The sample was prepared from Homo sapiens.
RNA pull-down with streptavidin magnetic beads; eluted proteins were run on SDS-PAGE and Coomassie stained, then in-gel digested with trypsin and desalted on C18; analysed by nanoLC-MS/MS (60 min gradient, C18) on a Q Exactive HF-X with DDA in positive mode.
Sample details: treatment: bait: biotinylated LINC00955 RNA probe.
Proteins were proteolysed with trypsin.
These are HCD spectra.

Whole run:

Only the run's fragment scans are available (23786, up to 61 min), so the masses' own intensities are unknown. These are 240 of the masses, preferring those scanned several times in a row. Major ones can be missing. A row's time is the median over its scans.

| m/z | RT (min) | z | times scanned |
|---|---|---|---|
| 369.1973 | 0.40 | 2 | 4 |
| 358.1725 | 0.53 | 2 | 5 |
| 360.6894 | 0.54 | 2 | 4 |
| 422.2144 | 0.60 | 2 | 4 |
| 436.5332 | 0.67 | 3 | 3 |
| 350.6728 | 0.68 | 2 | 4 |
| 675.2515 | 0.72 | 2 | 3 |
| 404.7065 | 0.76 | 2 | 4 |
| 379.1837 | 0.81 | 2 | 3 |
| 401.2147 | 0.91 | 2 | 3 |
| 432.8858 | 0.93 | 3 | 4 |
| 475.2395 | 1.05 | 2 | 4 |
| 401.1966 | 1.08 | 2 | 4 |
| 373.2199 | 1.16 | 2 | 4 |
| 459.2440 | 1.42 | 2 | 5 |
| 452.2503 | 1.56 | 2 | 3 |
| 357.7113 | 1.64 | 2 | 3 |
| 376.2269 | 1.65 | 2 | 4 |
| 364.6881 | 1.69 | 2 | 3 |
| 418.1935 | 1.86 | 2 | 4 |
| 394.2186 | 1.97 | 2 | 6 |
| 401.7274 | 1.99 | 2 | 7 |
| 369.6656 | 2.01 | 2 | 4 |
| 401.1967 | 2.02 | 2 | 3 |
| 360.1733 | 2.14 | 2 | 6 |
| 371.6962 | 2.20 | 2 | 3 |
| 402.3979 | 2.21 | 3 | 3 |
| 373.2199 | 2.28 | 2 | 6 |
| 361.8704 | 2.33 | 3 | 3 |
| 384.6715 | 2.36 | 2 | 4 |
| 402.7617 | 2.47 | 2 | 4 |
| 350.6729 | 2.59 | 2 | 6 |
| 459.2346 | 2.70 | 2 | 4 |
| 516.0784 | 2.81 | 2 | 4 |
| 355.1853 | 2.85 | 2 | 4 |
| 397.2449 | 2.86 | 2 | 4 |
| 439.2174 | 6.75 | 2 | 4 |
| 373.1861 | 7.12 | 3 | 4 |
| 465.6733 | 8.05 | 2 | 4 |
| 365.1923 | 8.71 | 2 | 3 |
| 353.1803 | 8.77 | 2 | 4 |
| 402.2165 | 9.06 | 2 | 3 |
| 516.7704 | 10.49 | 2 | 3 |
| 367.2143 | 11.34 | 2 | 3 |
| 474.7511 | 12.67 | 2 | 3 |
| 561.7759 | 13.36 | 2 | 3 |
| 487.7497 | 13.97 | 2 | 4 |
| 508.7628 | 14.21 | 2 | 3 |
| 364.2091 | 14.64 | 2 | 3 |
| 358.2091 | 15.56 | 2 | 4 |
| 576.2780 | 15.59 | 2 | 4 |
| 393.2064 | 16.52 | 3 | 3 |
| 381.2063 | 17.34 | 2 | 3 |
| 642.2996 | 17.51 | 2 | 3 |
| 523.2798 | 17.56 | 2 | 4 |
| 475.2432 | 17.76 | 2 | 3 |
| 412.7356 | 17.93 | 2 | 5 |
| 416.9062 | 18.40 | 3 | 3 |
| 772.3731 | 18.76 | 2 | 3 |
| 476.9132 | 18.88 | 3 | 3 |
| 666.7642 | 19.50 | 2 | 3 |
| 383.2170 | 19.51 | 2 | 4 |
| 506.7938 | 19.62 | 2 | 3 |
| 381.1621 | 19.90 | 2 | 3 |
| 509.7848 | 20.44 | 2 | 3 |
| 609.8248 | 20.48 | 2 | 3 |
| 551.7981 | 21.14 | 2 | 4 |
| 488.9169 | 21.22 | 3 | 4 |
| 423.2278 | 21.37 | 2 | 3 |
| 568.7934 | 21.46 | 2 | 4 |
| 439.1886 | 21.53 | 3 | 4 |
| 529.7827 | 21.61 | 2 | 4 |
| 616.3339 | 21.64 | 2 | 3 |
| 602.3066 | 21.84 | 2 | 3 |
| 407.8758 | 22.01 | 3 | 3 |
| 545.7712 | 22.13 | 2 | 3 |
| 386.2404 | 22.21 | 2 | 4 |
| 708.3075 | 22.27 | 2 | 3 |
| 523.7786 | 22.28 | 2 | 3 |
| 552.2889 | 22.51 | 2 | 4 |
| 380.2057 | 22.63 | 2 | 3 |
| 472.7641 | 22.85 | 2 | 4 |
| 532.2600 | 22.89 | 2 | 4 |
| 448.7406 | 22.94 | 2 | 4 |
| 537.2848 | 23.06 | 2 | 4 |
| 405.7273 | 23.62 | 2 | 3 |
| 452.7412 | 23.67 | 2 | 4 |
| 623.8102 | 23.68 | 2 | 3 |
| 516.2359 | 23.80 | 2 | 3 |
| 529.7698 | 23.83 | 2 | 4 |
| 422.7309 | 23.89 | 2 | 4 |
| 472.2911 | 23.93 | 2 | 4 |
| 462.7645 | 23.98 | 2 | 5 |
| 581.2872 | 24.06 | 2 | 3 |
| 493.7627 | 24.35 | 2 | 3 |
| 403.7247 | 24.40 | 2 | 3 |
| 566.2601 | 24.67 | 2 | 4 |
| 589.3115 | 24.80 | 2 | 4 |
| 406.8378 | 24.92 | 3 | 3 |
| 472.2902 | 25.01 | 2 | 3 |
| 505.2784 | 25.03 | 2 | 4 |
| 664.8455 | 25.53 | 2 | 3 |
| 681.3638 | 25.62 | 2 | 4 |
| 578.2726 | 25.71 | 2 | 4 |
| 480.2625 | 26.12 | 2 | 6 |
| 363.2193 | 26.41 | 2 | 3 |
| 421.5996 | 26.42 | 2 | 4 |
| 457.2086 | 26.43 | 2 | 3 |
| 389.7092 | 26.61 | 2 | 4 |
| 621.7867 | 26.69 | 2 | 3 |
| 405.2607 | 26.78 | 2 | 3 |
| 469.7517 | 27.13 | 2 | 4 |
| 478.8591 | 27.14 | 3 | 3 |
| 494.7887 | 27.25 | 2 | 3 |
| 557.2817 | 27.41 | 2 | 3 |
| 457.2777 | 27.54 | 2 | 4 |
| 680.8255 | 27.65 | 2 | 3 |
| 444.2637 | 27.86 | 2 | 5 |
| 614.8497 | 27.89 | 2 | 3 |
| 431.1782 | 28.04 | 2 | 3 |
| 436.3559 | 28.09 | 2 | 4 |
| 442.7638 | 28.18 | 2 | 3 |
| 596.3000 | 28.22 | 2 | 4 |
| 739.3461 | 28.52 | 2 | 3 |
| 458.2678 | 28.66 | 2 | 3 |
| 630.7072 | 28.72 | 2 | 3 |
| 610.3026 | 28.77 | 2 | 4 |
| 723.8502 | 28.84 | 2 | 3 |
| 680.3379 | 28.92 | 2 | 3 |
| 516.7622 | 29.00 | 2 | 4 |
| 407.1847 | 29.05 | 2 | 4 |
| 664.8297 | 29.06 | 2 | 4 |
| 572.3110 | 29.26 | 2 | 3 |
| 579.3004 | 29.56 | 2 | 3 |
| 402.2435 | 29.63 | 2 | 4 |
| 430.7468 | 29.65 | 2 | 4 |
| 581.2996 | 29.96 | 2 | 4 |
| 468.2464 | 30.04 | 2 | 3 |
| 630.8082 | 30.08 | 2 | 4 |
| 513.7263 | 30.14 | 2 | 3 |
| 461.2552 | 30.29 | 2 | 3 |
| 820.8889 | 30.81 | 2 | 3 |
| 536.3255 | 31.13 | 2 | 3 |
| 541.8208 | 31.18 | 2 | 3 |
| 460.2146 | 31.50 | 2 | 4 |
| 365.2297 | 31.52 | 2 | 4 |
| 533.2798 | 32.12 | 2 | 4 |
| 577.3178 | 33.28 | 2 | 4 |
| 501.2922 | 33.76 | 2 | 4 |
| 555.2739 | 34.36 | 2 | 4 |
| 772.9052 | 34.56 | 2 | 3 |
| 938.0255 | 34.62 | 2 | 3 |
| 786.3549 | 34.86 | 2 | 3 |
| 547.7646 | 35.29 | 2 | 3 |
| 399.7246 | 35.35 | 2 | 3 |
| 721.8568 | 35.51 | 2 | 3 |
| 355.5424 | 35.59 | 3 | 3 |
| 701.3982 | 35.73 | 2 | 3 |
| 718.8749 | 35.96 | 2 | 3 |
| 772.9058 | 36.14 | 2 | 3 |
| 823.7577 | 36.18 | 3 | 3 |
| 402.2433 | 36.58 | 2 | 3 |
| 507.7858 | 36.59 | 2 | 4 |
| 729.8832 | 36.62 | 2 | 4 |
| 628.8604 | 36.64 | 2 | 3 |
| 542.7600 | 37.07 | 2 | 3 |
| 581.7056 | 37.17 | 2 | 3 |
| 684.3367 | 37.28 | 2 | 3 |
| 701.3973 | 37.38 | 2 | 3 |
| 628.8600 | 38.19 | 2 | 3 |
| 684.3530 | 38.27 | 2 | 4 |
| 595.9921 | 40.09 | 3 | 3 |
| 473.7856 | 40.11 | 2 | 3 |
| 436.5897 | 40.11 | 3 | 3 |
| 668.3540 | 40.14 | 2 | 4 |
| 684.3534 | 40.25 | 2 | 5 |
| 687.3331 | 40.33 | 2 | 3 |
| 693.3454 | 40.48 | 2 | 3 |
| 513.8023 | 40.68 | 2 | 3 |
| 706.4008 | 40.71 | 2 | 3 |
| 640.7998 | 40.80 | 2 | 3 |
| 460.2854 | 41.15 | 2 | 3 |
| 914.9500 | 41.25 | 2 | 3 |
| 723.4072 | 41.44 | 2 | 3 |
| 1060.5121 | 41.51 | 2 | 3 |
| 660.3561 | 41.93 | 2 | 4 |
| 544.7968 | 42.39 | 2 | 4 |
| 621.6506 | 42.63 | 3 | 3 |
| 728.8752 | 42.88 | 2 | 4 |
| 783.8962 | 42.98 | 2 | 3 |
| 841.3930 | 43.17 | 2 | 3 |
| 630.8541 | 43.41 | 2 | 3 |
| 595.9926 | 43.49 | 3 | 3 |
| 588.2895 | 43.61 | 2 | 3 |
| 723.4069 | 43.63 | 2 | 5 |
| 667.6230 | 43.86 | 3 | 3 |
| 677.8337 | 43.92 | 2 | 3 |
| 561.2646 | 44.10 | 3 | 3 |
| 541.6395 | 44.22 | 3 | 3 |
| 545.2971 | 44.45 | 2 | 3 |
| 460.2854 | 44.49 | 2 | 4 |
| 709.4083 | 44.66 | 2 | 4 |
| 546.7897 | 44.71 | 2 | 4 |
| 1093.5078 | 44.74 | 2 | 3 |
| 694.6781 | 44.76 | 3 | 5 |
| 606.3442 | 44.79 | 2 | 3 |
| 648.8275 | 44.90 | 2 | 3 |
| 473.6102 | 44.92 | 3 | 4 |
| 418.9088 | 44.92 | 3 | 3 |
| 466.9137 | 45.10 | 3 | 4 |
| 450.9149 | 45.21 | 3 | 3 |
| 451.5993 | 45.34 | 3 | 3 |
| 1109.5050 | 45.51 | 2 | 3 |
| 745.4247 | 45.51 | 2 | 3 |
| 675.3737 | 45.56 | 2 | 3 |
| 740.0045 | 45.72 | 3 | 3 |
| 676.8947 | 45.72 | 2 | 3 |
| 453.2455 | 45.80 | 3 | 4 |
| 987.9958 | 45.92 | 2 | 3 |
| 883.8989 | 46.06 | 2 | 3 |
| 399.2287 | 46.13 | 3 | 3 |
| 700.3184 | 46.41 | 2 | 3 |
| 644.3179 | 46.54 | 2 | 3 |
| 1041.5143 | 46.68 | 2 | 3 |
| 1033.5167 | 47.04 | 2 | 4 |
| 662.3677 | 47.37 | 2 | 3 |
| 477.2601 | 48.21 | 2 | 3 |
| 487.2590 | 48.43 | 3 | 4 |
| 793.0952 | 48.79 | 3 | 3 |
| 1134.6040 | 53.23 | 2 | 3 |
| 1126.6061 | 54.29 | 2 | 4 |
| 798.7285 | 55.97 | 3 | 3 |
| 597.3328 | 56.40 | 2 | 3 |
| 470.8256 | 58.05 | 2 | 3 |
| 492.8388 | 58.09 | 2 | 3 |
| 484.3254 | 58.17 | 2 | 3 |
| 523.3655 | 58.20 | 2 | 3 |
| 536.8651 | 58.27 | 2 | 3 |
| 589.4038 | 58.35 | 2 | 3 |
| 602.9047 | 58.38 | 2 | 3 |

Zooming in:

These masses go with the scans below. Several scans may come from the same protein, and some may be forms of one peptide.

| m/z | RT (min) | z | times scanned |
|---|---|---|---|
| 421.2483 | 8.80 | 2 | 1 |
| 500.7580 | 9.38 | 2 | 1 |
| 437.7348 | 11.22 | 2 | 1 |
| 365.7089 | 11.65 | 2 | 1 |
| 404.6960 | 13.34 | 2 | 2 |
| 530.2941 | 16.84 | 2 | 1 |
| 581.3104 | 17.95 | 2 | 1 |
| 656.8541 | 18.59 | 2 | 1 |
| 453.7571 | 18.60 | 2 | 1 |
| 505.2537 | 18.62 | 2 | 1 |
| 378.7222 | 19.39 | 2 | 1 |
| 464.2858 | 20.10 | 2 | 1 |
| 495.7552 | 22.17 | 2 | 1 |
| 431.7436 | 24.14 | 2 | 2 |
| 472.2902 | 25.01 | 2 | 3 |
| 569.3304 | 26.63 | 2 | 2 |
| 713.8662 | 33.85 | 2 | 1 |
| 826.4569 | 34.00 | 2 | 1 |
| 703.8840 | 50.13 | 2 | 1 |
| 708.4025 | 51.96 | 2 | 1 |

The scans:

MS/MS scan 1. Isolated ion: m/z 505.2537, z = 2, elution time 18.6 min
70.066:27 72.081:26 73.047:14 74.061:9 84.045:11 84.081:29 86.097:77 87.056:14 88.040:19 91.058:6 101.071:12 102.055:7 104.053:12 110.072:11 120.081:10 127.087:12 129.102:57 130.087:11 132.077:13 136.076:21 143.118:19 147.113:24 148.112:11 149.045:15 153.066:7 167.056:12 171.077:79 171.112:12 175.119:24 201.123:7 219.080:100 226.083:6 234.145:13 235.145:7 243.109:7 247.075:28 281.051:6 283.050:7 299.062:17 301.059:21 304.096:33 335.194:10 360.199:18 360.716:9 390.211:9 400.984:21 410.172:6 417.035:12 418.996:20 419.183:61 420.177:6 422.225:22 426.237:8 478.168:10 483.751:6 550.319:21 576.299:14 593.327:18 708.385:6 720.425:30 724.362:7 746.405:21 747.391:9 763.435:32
Rank 1: DMGIK(carb)STSK, highly likely
Source protein: Methylcrotonoyl-CoA carboxylase subunit alpha, mitochondrial (MCCC1, Q96RQ3)
Peak identities: 74.061 is T immonium, 84.081 is K-NH3 immonium, 86.097 is L/I immonium, 88.040 is a1, 104.053 is M immonium, 129.102 is y1-H2O, 130.087 is y1-NH3, 147.113 is y1, 219.080 is a2, 234.145 is y2, 247.075 is b2, 304.096 is b3, 335.194 is y3, 422.225 is y4, 576.299 is y5-NH3, 593.327 is y5, 746.405 is y7-NH3, 763.435 is y7

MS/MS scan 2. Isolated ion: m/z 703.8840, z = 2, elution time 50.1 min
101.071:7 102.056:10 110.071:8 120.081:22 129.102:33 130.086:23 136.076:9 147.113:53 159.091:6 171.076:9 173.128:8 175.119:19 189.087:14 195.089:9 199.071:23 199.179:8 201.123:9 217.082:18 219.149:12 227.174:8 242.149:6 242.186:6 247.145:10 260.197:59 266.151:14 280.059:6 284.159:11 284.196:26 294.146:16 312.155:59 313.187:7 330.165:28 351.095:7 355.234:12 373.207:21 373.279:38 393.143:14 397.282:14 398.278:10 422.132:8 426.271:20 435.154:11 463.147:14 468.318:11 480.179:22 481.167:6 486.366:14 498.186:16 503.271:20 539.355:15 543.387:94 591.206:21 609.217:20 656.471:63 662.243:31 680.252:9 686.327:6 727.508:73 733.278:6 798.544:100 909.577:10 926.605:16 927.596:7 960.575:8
Rank 1: ESLC(triox)QAALGLILK, highly likely
Source protein: Methylcrotonoyl-CoA carboxylase subunit alpha, mitochondrial (MCCC1, Q96RQ3)
Peak identities: 101.071 is Q immonium, 102.056 is a1, 129.102 is y1-H2O, 130.086 is y1-NH3, 147.113 is y1, 173.128 is int. SL-CO, 189.087 is a2, 199.071 is b2-H2O, 199.179 is int. LI-CO, 201.123 is int. SL, 217.082 is b2, 227.174 is int. LI, 242.149 is int. ALG, 242.186 is y2-H2O, 260.197 is y2, 280.059 is int. C(triox)Q, 284.196 is int. LGL, 312.155 is b3-H2O, 313.187 is int. AALG, 330.165 is b3, 351.095 is int. C(triox)QA, 355.234 is int. ALGL, 373.279 is y3, 393.143 is int. LC(triox)Q, 397.282 is int. LGLI, 422.132 is int. C(triox)QAA, 463.147 is b4-H2O, 480.179 is int. SLC(triox)Q, 486.366 is y4, 543.387 is y5, 591.206 is b5-H2O, 609.217 is b5, 656.471 is y6, 662.243 is b6-H2O, 680.252 is b6, 727.508 is y7, 733.278 is b7-H2O, 798.544 is y8, 909.577 is y9-NH3, 926.605 is y9

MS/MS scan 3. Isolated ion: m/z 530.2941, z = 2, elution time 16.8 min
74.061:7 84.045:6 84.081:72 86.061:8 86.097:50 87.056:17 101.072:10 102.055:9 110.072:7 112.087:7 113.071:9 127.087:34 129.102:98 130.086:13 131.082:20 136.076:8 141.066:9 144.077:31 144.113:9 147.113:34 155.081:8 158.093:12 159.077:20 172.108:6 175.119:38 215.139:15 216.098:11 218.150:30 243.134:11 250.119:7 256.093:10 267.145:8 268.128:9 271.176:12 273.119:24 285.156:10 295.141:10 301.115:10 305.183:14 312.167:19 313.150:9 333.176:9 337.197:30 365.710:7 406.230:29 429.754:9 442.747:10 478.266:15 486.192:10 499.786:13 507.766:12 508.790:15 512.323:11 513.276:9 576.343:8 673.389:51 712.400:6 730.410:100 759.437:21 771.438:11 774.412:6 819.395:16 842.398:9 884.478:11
Rank 1: GTK(carb)GPGITGTK, highly likely
Source protein: RNA-binding protein 10 (RBM10, P98175)
Peak identities: 74.061 is T immonium, 84.081 is K-NH3 immonium, 86.097 is L/I immonium, 129.102 is y1-H2O, 130.086 is y1-NH3, 131.082 is a2, 141.066 is b2-H2O, 147.113 is y1, 159.077 is b2, 305.183 is y3, 312.167 is b3-H2O, 313.150 is b3-NH3, 337.197 is y7^2, 365.710 is y8^2, 406.230 is y4, 442.747 is y9-NH3^2, 673.389 is y7, 712.400 is y8-H2O, 730.410 is y8, 884.478 is y9-NH3

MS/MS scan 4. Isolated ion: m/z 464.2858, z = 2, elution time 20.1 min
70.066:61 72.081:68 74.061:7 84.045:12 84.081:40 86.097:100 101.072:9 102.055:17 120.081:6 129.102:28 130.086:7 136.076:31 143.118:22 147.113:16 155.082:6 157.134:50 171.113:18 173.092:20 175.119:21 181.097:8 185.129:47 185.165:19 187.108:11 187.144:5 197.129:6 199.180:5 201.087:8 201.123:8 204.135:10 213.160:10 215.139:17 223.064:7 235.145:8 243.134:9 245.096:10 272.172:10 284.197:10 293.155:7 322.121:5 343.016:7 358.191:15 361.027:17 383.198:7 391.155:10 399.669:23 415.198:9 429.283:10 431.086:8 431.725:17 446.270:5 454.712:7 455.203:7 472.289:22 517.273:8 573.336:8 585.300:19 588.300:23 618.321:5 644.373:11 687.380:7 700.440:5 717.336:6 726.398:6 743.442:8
Rank 1: ALVATPGK(carb)K, highly likely
Source protein: Nucleolin (NCL, P19338)
Peak identities: 70.066 is P immonium, 72.081 is V immonium, 74.061 is T immonium, 84.081 is K-NH3 immonium, 86.097 is L/I immonium, 129.102 is y1-H2O, 130.086 is y1-NH3, 147.113 is y1, 157.134 is a2, 185.129 is b2, 284.197 is b3, 472.289 is y4, 573.336 is y5, 644.373 is y6, 743.442 is y7

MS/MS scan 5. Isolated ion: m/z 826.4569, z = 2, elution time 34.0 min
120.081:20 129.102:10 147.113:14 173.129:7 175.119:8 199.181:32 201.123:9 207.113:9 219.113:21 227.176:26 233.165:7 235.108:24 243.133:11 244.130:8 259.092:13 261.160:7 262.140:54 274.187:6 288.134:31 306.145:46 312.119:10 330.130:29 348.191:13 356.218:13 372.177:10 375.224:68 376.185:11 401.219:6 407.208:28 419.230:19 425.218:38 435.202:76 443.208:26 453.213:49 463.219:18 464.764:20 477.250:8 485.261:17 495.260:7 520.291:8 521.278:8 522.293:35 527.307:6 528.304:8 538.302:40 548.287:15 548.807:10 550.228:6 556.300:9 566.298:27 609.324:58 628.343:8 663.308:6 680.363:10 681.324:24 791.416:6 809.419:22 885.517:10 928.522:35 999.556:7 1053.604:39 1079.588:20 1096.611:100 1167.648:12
Rank 1: IIEEAPAPGIK(carb)SEVR, highly likely
Source protein: Methylcrotonoyl-CoA carboxylase subunit alpha, mitochondrial (MCCC1, Q96RQ3)
Peak identities: 175.119 is y1, 199.181 is a2, 227.176 is b2, 274.187 is y2, 312.119 is int. EEA-H2O, 330.130 is int. EEA, 356.218 is b3, 372.177 is int. IEE, 464.764 is y8^2, 485.261 is b4, 528.304 is a5, 548.807 is y10^2, 556.300 is b5, 928.522 is y8, 999.556 is y9, 1079.588 is y10-NH3, 1096.611 is y10, 1167.648 is y11

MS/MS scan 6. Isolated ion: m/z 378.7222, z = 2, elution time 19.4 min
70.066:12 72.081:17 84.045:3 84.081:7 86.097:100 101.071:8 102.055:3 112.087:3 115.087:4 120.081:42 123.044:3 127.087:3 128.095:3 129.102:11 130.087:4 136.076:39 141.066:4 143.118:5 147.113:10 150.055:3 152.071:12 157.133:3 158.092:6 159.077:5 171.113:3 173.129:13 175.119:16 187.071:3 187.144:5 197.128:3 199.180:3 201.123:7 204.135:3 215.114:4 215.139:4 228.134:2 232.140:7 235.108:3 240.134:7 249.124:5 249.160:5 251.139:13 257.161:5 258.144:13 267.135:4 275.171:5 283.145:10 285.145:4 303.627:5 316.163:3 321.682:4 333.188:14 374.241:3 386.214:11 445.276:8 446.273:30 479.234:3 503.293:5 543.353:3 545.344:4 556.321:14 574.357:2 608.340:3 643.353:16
Rank 1: LSGPGLGR, less likely; or LSGLGGPR, less likely
The fragments do not clearly separate these candidates.
Peak identities under the best match: 70.066 is P immonium, 86.097 is L/I immonium, 112.087 is R-NH3 immonium, 158.092 is y1-NH3, 173.129 is a2, 175.119 is y1, 201.123 is b2, 215.114 is y2-NH3, 228.134 is int. GLG, 232.140 is y2, 240.134 is b3-H2O, 258.144 is b3, 556.321 is y6, 643.353 is y7

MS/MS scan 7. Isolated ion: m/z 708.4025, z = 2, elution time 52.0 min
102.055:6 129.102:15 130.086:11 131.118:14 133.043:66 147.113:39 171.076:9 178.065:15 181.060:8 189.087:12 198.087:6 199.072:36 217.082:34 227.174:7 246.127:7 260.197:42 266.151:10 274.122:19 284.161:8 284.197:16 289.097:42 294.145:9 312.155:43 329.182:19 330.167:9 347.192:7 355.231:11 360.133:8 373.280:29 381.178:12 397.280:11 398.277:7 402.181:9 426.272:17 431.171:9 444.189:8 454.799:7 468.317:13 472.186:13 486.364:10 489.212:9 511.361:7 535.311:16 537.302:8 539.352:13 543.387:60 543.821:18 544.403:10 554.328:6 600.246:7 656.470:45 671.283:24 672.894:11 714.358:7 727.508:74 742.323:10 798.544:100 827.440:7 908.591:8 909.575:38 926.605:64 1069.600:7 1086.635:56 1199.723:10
Compared with scan 2, the neutral mass is about 9.04 Da heavier. The peaks in common include that scan's y2, y3, y4, y5, y6, y7, y8 and y9.
Rank 1: ESLC(cam)QAALGLILK, almost certain
Source protein: Methylcrotonoyl-CoA carboxylase subunit alpha, mitochondrial (MCCC1, Q96RQ3)
Peak identities: 102.055 is a1, 129.102 is y1-H2O, 130.086 is y1-NH3, 133.043 is C(cam) immonium, 147.113 is y1, 189.087 is a2, 199.072 is b2-H2O, 217.082 is b2, 227.174 is int. LI, 246.127 is int. LC(cam)-CO, 260.197 is y2, 274.122 is int. LC(cam), 284.197 is int. LGL, 289.097 is int. C(cam)Q, 312.155 is b3-H2O, 330.167 is b3, 355.231 is int. ALGL, 360.133 is int. C(cam)QA, 373.280 is y3, 397.280 is int. LGLI, 402.181 is int. LC(cam)Q, 431.171 is int. C(cam)QAA, 472.186 is b4-H2O, 486.364 is y4, 489.212 is int. SLC(cam)Q, 535.311 is y10-NH3^2, 543.387 is y5, 543.821 is y10^2, 600.246 is b5-H2O, 656.470 is y6, 671.283 is b6-H2O, 727.508 is y7, 742.323 is b7-H2O, 798.544 is y8, 909.575 is y9-NH3, 926.605 is y9, 1069.600 is y10-NH3, 1086.635 is y10, 1199.723 is y11

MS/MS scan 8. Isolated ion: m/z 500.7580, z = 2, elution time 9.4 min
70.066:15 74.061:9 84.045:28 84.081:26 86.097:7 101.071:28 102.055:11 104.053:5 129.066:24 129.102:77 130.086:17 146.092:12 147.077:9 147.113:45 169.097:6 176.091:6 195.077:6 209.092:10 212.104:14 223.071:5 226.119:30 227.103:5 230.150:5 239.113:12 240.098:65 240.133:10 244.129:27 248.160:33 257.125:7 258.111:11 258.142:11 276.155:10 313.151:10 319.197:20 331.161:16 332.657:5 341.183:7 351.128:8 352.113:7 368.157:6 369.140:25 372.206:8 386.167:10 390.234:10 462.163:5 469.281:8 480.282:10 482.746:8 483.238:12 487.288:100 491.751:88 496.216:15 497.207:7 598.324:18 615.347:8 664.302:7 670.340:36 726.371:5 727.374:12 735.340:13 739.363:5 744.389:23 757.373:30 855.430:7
Rank 1: QQEQPAATK, almost certain
Source protein: Replication factor C subunit 5 (RFC5, P40937)
Peak identities: 70.066 is P immonium, 74.061 is T immonium, 84.045 is E-H2O immonium, 84.081 is K-NH3 immonium, 101.071 is a1, 102.055 is E immonium, 129.102 is y1-H2O, 130.086 is y1-NH3, 147.113 is y1, 169.097 is int. PA, 226.119 is int. QP, 230.150 is y2-H2O, 239.113 is b2-H2O, 240.098 is b2-NH3, 240.133 is int. PAA, 244.129 is int. AAT, 248.160 is y2, 257.125 is b2, 319.197 is y3, 341.183 is int. PAAT, 368.157 is b3-H2O, 369.140 is b3-NH3, 386.167 is b3, 390.234 is y4, 469.281 is y5-H2O, 487.288 is y5, 491.751 is prec-H2O^2, 496.216 is b4-H2O, 598.324 is y6-NH3, 615.347 is y6, 664.302 is b6-H2O, 726.371 is y7-H2O, 735.340 is b7-H2O, 744.389 is y7, 855.430 is y8-NH3

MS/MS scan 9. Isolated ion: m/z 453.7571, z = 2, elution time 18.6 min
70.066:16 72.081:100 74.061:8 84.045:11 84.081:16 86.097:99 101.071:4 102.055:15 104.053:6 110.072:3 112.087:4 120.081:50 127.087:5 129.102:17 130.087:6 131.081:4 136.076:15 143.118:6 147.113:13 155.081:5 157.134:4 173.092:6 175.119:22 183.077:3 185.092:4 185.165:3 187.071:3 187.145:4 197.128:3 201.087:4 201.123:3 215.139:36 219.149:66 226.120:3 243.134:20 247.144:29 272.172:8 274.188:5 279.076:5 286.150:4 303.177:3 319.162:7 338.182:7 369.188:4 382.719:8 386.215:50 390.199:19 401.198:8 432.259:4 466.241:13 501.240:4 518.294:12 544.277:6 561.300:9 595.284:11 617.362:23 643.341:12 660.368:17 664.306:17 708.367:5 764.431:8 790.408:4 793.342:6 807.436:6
Rank 1: VFVK(carb)AGDK, highly likely
Source protein: Methylcrotonoyl-CoA carboxylase subunit alpha, mitochondrial (MCCC1, Q96RQ3)
Peak identities: 72.081 is V immonium, 84.081 is K-NH3 immonium, 120.081 is F immonium, 129.102 is y1-H2O, 130.087 is y1-NH3, 147.113 is y1, 219.149 is a2, 247.144 is b2, 319.162 is y3, 390.199 is y4, 544.277 is y5-NH3, 561.300 is y5, 643.341 is y6-NH3, 660.368 is y6, 790.408 is y7-NH3, 807.436 is y7

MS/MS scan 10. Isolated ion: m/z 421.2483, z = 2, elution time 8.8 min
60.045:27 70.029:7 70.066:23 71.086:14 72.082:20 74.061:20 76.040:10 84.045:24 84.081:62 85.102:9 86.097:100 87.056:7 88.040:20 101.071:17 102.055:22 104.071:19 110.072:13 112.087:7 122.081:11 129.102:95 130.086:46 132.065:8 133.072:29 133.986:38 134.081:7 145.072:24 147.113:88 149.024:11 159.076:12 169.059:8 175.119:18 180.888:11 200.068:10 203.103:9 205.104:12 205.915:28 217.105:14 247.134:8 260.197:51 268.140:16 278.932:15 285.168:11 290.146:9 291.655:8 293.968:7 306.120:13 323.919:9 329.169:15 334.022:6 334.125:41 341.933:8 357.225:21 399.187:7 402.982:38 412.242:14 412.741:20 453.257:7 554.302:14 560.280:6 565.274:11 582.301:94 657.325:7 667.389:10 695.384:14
Rank 1: QRPAEIK, highly likely
Source protein: Keratin, type I cytoskeletal 14 (KRT14, P02533) (or a close relative), a common contaminant
Peak identities: 70.066 is P immonium, 84.045 is E-H2O immonium, 84.081 is K-NH3 immonium, 86.097 is L/I immonium, 101.071 is a1, 102.055 is E immonium, 112.087 is R-NH3 immonium, 129.102 is y1-H2O, 130.086 is y1-NH3, 147.113 is y1, 260.197 is y2, 268.140 is b2-NH3, 285.168 is b2, 291.655 is b5^2, 412.242 is prec-H2O^2, 453.257 is b4, 554.302 is a5, 565.274 is b5-NH3, 582.301 is b5, 667.389 is a6, 695.384 is b6

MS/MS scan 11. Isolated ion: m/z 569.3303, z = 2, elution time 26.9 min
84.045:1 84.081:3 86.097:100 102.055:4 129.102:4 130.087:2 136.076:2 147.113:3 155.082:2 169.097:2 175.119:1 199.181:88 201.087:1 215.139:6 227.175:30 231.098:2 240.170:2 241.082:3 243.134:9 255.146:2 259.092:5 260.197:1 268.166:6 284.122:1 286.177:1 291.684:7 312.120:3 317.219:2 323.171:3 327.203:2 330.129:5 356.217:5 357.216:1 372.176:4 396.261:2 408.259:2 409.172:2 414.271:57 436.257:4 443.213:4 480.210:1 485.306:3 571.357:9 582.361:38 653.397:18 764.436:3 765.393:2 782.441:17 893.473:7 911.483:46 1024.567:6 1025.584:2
Relative to scan 5, the neutral mass is about 514.25 Da lighter. The peaks in common include that scan's b2 and b3. Moved by the same mass, divided by the ion's charge: that scan's y8 to 414.271 (y4 here), y9 to 485.306 (y5 here), y10 to 582.361 (y6 here), y10^2 to 291.684 (y6^2 here), y11 to 653.397 (y7 here).
Rank 1: IIEEAPAPGIK, almost certain
Source protein: Methylcrotonoyl-CoA carboxylase subunit alpha, mitochondrial (MCCC1, Q96RQ3)
Peak identities: 84.045 is E-H2O immonium, 84.081 is K-NH3 immonium, 86.097 is L/I immonium, 102.055 is E immonium, 129.102 is y1-H2O, 130.087 is y1-NH3, 147.113 is y1, 155.082 is int. PG, 169.097 is int. AP, 199.181 is a2, 201.087 is int. EA, 215.139 is int. IE-CO, 227.175 is b2, 231.098 is int. EE-CO, 241.082 is int. EE-H2O, 243.134 is int. IE, 259.092 is int. EE, 260.197 is y2, 268.166 is int. PGI, 291.684 is y6^2, 312.120 is int. EEA-H2O, 317.219 is y3, 323.171 is int. PAPG, 327.203 is y7^2, 330.129 is int. EEA, 356.217 is b3, 372.176 is int. IEE, 396.261 is y4-H2O, 414.271 is y4, 436.257 is int. PAPGI, 443.213 is int. IEEA, 485.306 is y5, 582.361 is y6, 653.397 is y7, 764.436 is y8-H2O, 782.441 is y8, 893.473 is y9-H2O, 911.483 is y9, 1024.567 is y10

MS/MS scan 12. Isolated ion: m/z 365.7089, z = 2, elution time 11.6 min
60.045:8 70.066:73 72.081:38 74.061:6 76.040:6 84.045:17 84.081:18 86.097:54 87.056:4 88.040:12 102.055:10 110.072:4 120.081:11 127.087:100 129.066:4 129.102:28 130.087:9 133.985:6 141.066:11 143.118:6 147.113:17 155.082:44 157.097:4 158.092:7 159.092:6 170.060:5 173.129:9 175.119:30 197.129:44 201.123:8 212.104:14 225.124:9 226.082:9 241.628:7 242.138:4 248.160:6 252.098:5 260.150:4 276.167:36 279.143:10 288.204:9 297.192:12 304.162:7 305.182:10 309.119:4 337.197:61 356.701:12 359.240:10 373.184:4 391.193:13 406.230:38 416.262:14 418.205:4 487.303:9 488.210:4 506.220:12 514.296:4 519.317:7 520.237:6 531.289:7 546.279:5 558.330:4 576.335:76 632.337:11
Relative to scan 3, the neutral mass is about 329.17 Da lighter. Shared peaks include that scan's y1, y3, y4 and y7^2.
Rank 1: GPGITGTK, almost certain
Source protein: RNA-binding protein 10 (RBM10, P98175)
Peak identities: 70.066 is P immonium, 74.061 is T immonium, 84.081 is K-NH3 immonium, 86.097 is L/I immonium, 127.087 is a2, 129.102 is y1-H2O, 130.087 is y1-NH3, 147.113 is y1, 155.082 is b2, 212.104 is b3, 248.160 is y2, 305.182 is y3, 337.197 is y7^2, 356.701 is prec-H2O^2, 406.230 is y4, 519.317 is y5, 558.330 is y6-H2O, 576.335 is y6

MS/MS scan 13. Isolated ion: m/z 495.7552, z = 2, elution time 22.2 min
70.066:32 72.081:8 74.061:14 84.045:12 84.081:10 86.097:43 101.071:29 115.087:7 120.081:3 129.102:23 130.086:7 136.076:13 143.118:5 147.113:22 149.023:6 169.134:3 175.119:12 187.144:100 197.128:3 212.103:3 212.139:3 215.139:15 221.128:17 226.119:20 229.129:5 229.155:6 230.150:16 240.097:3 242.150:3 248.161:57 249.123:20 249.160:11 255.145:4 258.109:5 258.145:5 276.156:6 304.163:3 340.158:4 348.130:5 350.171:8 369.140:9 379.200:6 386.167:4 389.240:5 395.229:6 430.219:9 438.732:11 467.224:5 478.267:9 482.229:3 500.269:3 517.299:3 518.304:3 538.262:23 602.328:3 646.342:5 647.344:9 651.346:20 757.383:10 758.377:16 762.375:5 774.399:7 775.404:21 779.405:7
Rank 1: GGPQIAYER, almost certain
Source protein: NEDD4-like E3 ubiquitin-protein ligase WWP1 (WWP1, Q9H0M0)
Peak identities: 70.066 is P immonium, 84.045 is E-H2O immonium, 86.097 is L/I immonium, 101.071 is Q immonium, 136.076 is Y immonium, 175.119 is y1, 212.103 is b3, 304.163 is y2, 340.158 is b4, 430.219 is y7-NH3^2, 438.732 is y7^2, 467.224 is y3, 538.262 is y4, 651.346 is y5, 762.375 is y6-NH3, 779.405 is y6

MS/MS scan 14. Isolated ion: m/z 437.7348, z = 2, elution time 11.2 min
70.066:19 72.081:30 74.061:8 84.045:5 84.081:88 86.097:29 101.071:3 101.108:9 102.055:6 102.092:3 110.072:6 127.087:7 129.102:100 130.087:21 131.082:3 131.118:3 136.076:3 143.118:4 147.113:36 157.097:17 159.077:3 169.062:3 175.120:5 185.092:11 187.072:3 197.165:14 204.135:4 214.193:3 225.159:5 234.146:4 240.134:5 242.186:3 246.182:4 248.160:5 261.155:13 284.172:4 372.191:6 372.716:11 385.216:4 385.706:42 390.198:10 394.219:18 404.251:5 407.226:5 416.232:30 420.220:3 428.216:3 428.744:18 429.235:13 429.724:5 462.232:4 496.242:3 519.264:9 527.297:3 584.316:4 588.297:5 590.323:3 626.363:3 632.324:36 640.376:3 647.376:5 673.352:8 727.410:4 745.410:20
Rank 1: SPK(carb)DGTVK, highly likely
Source protein: Methylcrotonoyl-CoA carboxylase subunit alpha, mitochondrial (MCCC1, Q96RQ3)
Peak identities: 70.066 is P immonium, 72.081 is V immonium, 74.061 is T immonium, 84.081 is K-NH3 immonium, 101.108 is K immonium, 129.102 is y1-H2O, 130.087 is y1-NH3, 147.113 is y1, 157.097 is a2, 185.092 is b2, 246.182 is y2, 385.216 is y7-H2O^2, 385.706 is y7-NH3^2, 394.219 is y7^2, 404.251 is y4, 673.352 is y6-NH3

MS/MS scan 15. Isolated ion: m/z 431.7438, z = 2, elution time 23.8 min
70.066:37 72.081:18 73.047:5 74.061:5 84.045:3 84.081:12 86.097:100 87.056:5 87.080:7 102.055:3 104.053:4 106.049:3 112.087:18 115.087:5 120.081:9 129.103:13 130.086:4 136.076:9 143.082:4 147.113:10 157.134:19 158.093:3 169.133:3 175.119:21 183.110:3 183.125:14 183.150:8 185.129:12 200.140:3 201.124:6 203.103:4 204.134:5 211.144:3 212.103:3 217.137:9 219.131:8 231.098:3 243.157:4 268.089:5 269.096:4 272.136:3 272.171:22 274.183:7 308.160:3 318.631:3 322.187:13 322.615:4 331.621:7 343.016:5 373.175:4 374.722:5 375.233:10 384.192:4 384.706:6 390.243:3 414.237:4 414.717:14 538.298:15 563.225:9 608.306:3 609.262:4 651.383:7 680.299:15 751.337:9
Rank 1: NPIYTVR, almost certain
Source protein: Disks large homolog 5 (DLG5, Q8TDM6)
Peak identities: 70.066 is P immonium, 72.081 is V immonium, 74.061 is T immonium, 86.097 is L/I immonium, 87.056 is a1, 112.087 is R-NH3 immonium, 136.076 is Y immonium, 158.093 is y1-NH3, 175.119 is y1, 183.150 is int. PI-CO, 201.124 is int. TV, 211.144 is int. PI, 212.103 is b2, 308.160 is b3-NH3, 374.722 is y6^2, 375.233 is y3, 538.298 is y4, 651.383 is y5

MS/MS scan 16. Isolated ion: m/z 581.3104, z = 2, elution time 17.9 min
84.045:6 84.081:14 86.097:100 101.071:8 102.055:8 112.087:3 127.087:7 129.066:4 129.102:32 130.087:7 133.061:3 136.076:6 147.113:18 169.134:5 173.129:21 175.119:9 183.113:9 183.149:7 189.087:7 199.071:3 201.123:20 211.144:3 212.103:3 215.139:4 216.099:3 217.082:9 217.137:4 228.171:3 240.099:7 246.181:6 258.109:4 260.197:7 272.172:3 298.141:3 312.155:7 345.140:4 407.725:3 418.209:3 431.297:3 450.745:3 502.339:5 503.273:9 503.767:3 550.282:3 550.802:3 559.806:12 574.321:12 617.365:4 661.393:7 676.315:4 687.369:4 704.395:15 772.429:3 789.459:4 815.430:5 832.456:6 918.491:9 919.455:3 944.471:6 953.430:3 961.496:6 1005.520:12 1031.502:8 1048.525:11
Rank 1: ISEQSDAK(carb)LK, highly likely
Source protein: ATP synthase F(1) complex subunit alpha, mitochondrial (ATP5F1A, P25705)
Peak identities: 84.045 is E-H2O immonium, 84.081 is K-NH3 immonium, 86.097 is L/I immonium, 101.071 is Q immonium, 102.055 is E immonium, 129.102 is y1-H2O, 130.087 is y1-NH3, 147.113 is y1, 173.129 is a2, 183.113 is b2-H2O, 189.087 is int. SE-CO, 199.071 is int. SE-H2O, 201.123 is b2, 216.099 is int. QS, 217.082 is int. SE, 240.099 is int. EQ-H2O, 258.109 is int. EQ, 260.197 is y2, 312.155 is b3-H2O, 345.140 is int. SEQ, 407.725 is y7-H2O^2, 431.297 is y3, 502.339 is y4, 617.365 is y5, 687.369 is y6-NH3, 704.395 is y6, 815.430 is y7-NH3, 832.456 is y7, 944.471 is y8-NH3, 961.496 is y8, 1031.502 is y9-NH3, 1048.525 is y9

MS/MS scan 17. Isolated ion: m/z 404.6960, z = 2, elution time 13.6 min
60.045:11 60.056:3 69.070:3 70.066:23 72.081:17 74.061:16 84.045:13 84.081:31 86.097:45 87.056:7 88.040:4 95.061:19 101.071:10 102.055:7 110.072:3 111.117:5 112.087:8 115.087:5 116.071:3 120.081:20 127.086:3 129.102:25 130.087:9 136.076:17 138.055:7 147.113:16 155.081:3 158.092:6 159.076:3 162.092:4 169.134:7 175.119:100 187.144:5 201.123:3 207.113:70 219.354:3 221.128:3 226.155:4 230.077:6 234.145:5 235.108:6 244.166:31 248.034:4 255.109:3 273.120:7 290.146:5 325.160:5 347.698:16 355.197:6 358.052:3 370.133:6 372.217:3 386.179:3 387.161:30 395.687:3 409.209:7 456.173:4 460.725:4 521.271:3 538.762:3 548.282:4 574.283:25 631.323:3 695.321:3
Rank 1: SFSDQPK, almost certain
Source protein: Oxysterols receptor LXR-beta (NR1H2, P55055) (or a close relative)
Peak identities: 60.045 is a1, 70.066 is P immonium, 84.045 is Q-NH3 immonium, 84.081 is K-NH3 immonium, 88.040 is D immonium, 101.071 is Q immonium, 120.081 is F immonium, 129.102 is y1-H2O, 130.087 is y1-NH3, 147.113 is y1, 207.113 is a2, 226.155 is y2-H2O, 235.108 is b2, 244.166 is y2, 355.197 is y3-NH3, 395.687 is prec-H2O^2, 574.283 is y5

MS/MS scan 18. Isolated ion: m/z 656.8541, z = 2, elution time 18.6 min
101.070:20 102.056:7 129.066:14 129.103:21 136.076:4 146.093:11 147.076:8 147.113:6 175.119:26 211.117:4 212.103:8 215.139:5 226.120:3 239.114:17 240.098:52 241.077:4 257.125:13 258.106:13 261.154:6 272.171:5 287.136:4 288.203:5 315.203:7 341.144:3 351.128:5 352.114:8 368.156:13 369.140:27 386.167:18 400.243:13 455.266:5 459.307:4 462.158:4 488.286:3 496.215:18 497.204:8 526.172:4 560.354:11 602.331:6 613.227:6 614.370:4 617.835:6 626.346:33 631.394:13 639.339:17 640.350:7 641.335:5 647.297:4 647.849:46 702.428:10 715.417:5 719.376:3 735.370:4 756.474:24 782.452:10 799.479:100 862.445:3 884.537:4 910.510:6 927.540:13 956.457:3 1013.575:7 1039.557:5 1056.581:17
Against scan 8, the neutral mass is about 312.19 Da heavier. Shared peaks include scan 8's b2 and b3. Moved by the same mass: that scan's y1 to 459.307 (y3 here), y2 to 560.354 (y4 here), y3 to 631.394 (y5 here), y4 to 702.428 (y6 here), y5 to 799.479 (y7 here).
Rank 1: QQEQPAATK(carb)IR, highly likely
Source protein: Replication factor C subunit 5 (RFC5, P40937)
Peak identities: 101.070 is a1, 102.056 is E immonium, 175.119 is y1, 226.120 is int. QP, 239.114 is b2-H2O, 240.098 is b2-NH3, 257.125 is b2, 258.106 is int. QE, 288.203 is y2, 368.156 is b3-H2O, 369.140 is b3-NH3, 386.167 is b3, 400.243 is y7^2, 455.266 is y8-H2O^2, 459.307 is y3, 496.215 is b4-H2O, 497.204 is b4-NH3, 560.354 is y4, 631.394 is y5, 647.849 is prec-H2O^2, 702.428 is y6, 782.452 is y7-NH3, 799.479 is y7, 910.510 is y8-NH3, 927.540 is y8, 1039.557 is y9-NH3, 1056.581 is y9

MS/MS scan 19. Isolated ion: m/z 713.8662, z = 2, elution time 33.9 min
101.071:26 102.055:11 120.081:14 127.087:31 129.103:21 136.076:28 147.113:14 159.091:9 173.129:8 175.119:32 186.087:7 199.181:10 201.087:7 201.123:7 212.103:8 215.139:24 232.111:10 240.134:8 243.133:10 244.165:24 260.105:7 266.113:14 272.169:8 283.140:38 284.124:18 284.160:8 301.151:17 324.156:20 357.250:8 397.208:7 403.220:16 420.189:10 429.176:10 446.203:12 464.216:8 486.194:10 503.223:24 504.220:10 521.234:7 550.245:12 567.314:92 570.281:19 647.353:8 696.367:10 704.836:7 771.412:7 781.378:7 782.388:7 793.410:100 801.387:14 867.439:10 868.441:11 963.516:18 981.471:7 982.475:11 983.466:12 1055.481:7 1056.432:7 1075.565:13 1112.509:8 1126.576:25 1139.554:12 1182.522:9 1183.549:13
Rank 1: EK(carb)YGIPEPPEPK, more likely than not; or (carb)-EKYGIPEPPEPK, less likely
The peaks do not settle the modification site.
Source protein: RNA-binding protein 10 (RBM10, P98175) (or a close relative)
Peak identities under the best match: 102.055 is a1, 129.103 is y1-H2O, 136.076 is Y immonium, 147.113 is y1, 244.165 is y2, 283.140 is b2-H2O, 284.124 is b2-NH3, 301.151 is b2, 324.156 is int. PEP, 397.208 is y7^2, 446.203 is b3-H2O, 464.216 is b3, 503.223 is b4-H2O, 521.234 is b4, 567.314 is y5, 793.410 is y7, 963.516 is y9, 1126.576 is y10

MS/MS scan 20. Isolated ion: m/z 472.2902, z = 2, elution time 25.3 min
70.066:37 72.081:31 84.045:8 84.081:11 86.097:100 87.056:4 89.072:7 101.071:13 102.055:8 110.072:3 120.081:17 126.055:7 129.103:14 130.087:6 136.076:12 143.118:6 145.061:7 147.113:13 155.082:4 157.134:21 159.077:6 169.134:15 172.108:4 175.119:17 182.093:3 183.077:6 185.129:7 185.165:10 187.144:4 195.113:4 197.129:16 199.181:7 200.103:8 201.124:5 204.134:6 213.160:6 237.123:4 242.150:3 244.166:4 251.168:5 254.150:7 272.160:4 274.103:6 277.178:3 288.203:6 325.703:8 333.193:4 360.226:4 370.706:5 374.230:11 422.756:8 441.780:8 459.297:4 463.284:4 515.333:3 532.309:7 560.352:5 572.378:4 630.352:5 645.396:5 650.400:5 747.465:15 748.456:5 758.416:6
Rank 1: QAALTK(carb)LR, more likely than not; or VPPPPPIAR, less likely
The fragments do not clearly separate these candidates.
Source protein: Methylcrotonoyl-CoA carboxylase subunit alpha, mitochondrial (MCCC1, Q96RQ3), if the peptide is right
Peak identities under the best match: 84.045 is Q-NH3 immonium, 86.097 is L/I immonium, 101.071 is a1, 172.108 is a2, 175.119 is y1, 182.093 is b2-H2O, 183.077 is b2-NH3, 200.103 is b2, 288.203 is y2, 463.284 is prec-H2O^2, 560.352 is y4

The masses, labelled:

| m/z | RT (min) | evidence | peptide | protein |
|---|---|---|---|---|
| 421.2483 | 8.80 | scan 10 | QRPAEIK | KRT14 (or a close relative), a contaminant |
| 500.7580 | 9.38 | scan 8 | QQEQPAATK | RFC5 |
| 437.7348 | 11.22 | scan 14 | SPK(carb)DGTVK | MCCC1 |
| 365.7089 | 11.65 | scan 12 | GPGITGTK | RBM10 |
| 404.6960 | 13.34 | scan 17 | SFSDQPK | NR1H2 (or a close relative) |
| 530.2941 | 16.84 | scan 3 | GTK(carb)GPGITGTK | RBM10 |
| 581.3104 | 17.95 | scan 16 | ISEQSDAK(carb)LK | ATP5F1A |
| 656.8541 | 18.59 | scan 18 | QQEQPAATK(carb)IR | RFC5 |
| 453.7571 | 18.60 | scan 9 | VFVK(carb)AGDK | MCCC1 |
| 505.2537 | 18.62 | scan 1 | DMGIK(carb)STSK | MCCC1 |
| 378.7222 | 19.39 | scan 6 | LSGPGLGR (only a guess) | - |
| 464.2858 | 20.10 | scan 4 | ALVATPGK(carb)K | NCL |
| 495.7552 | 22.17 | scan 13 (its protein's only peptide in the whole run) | GGPQIAYER | WWP1 (rests on one peptide) |
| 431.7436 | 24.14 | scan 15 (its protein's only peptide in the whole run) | NPIYTVR | DLG5 (rests on one peptide) |
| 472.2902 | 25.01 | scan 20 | QAALTK(carb)LR (uncertain) | MCCC1, if the peptide is right |
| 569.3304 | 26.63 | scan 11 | IIEEAPAPGIK | MCCC1 |
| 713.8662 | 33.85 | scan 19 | EK(carb)YGIPEPPEPK (site uncertain) | RBM10 (or a close relative) |
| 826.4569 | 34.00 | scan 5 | IIEEAPAPGIK(carb)SEVR | MCCC1 |
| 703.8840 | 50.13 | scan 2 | ESLC(triox)QAALGLILK | MCCC1 |
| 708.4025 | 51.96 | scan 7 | ESLC(cam)QAALGLILK | MCCC1 |

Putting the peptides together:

- Scans 1, 2, 5, 7, 9, 11 and 14: 6 peptides of Methylcrotonoyl-CoA carboxylase subunit alpha, mitochondrial (MCCC1, Q96RQ3). These scans cover residues 159-167, 285-299, 506-518, 660-667 and 688-695 of its 725 residues. Scan 20 may belong here too.
- Scans 3, 12 and 19: 3 peptides of RNA-binding protein 10 (RBM10, P98175). These scans cover residues 462-472 and 823-834 of its 930 residues. 1 of the peptides could also come from a close relative.
- Scans 8 and 18: 2 peptides of Replication factor C subunit 5 (RFC5, P40937). These scans cover residues 8-18 of its 340 residues.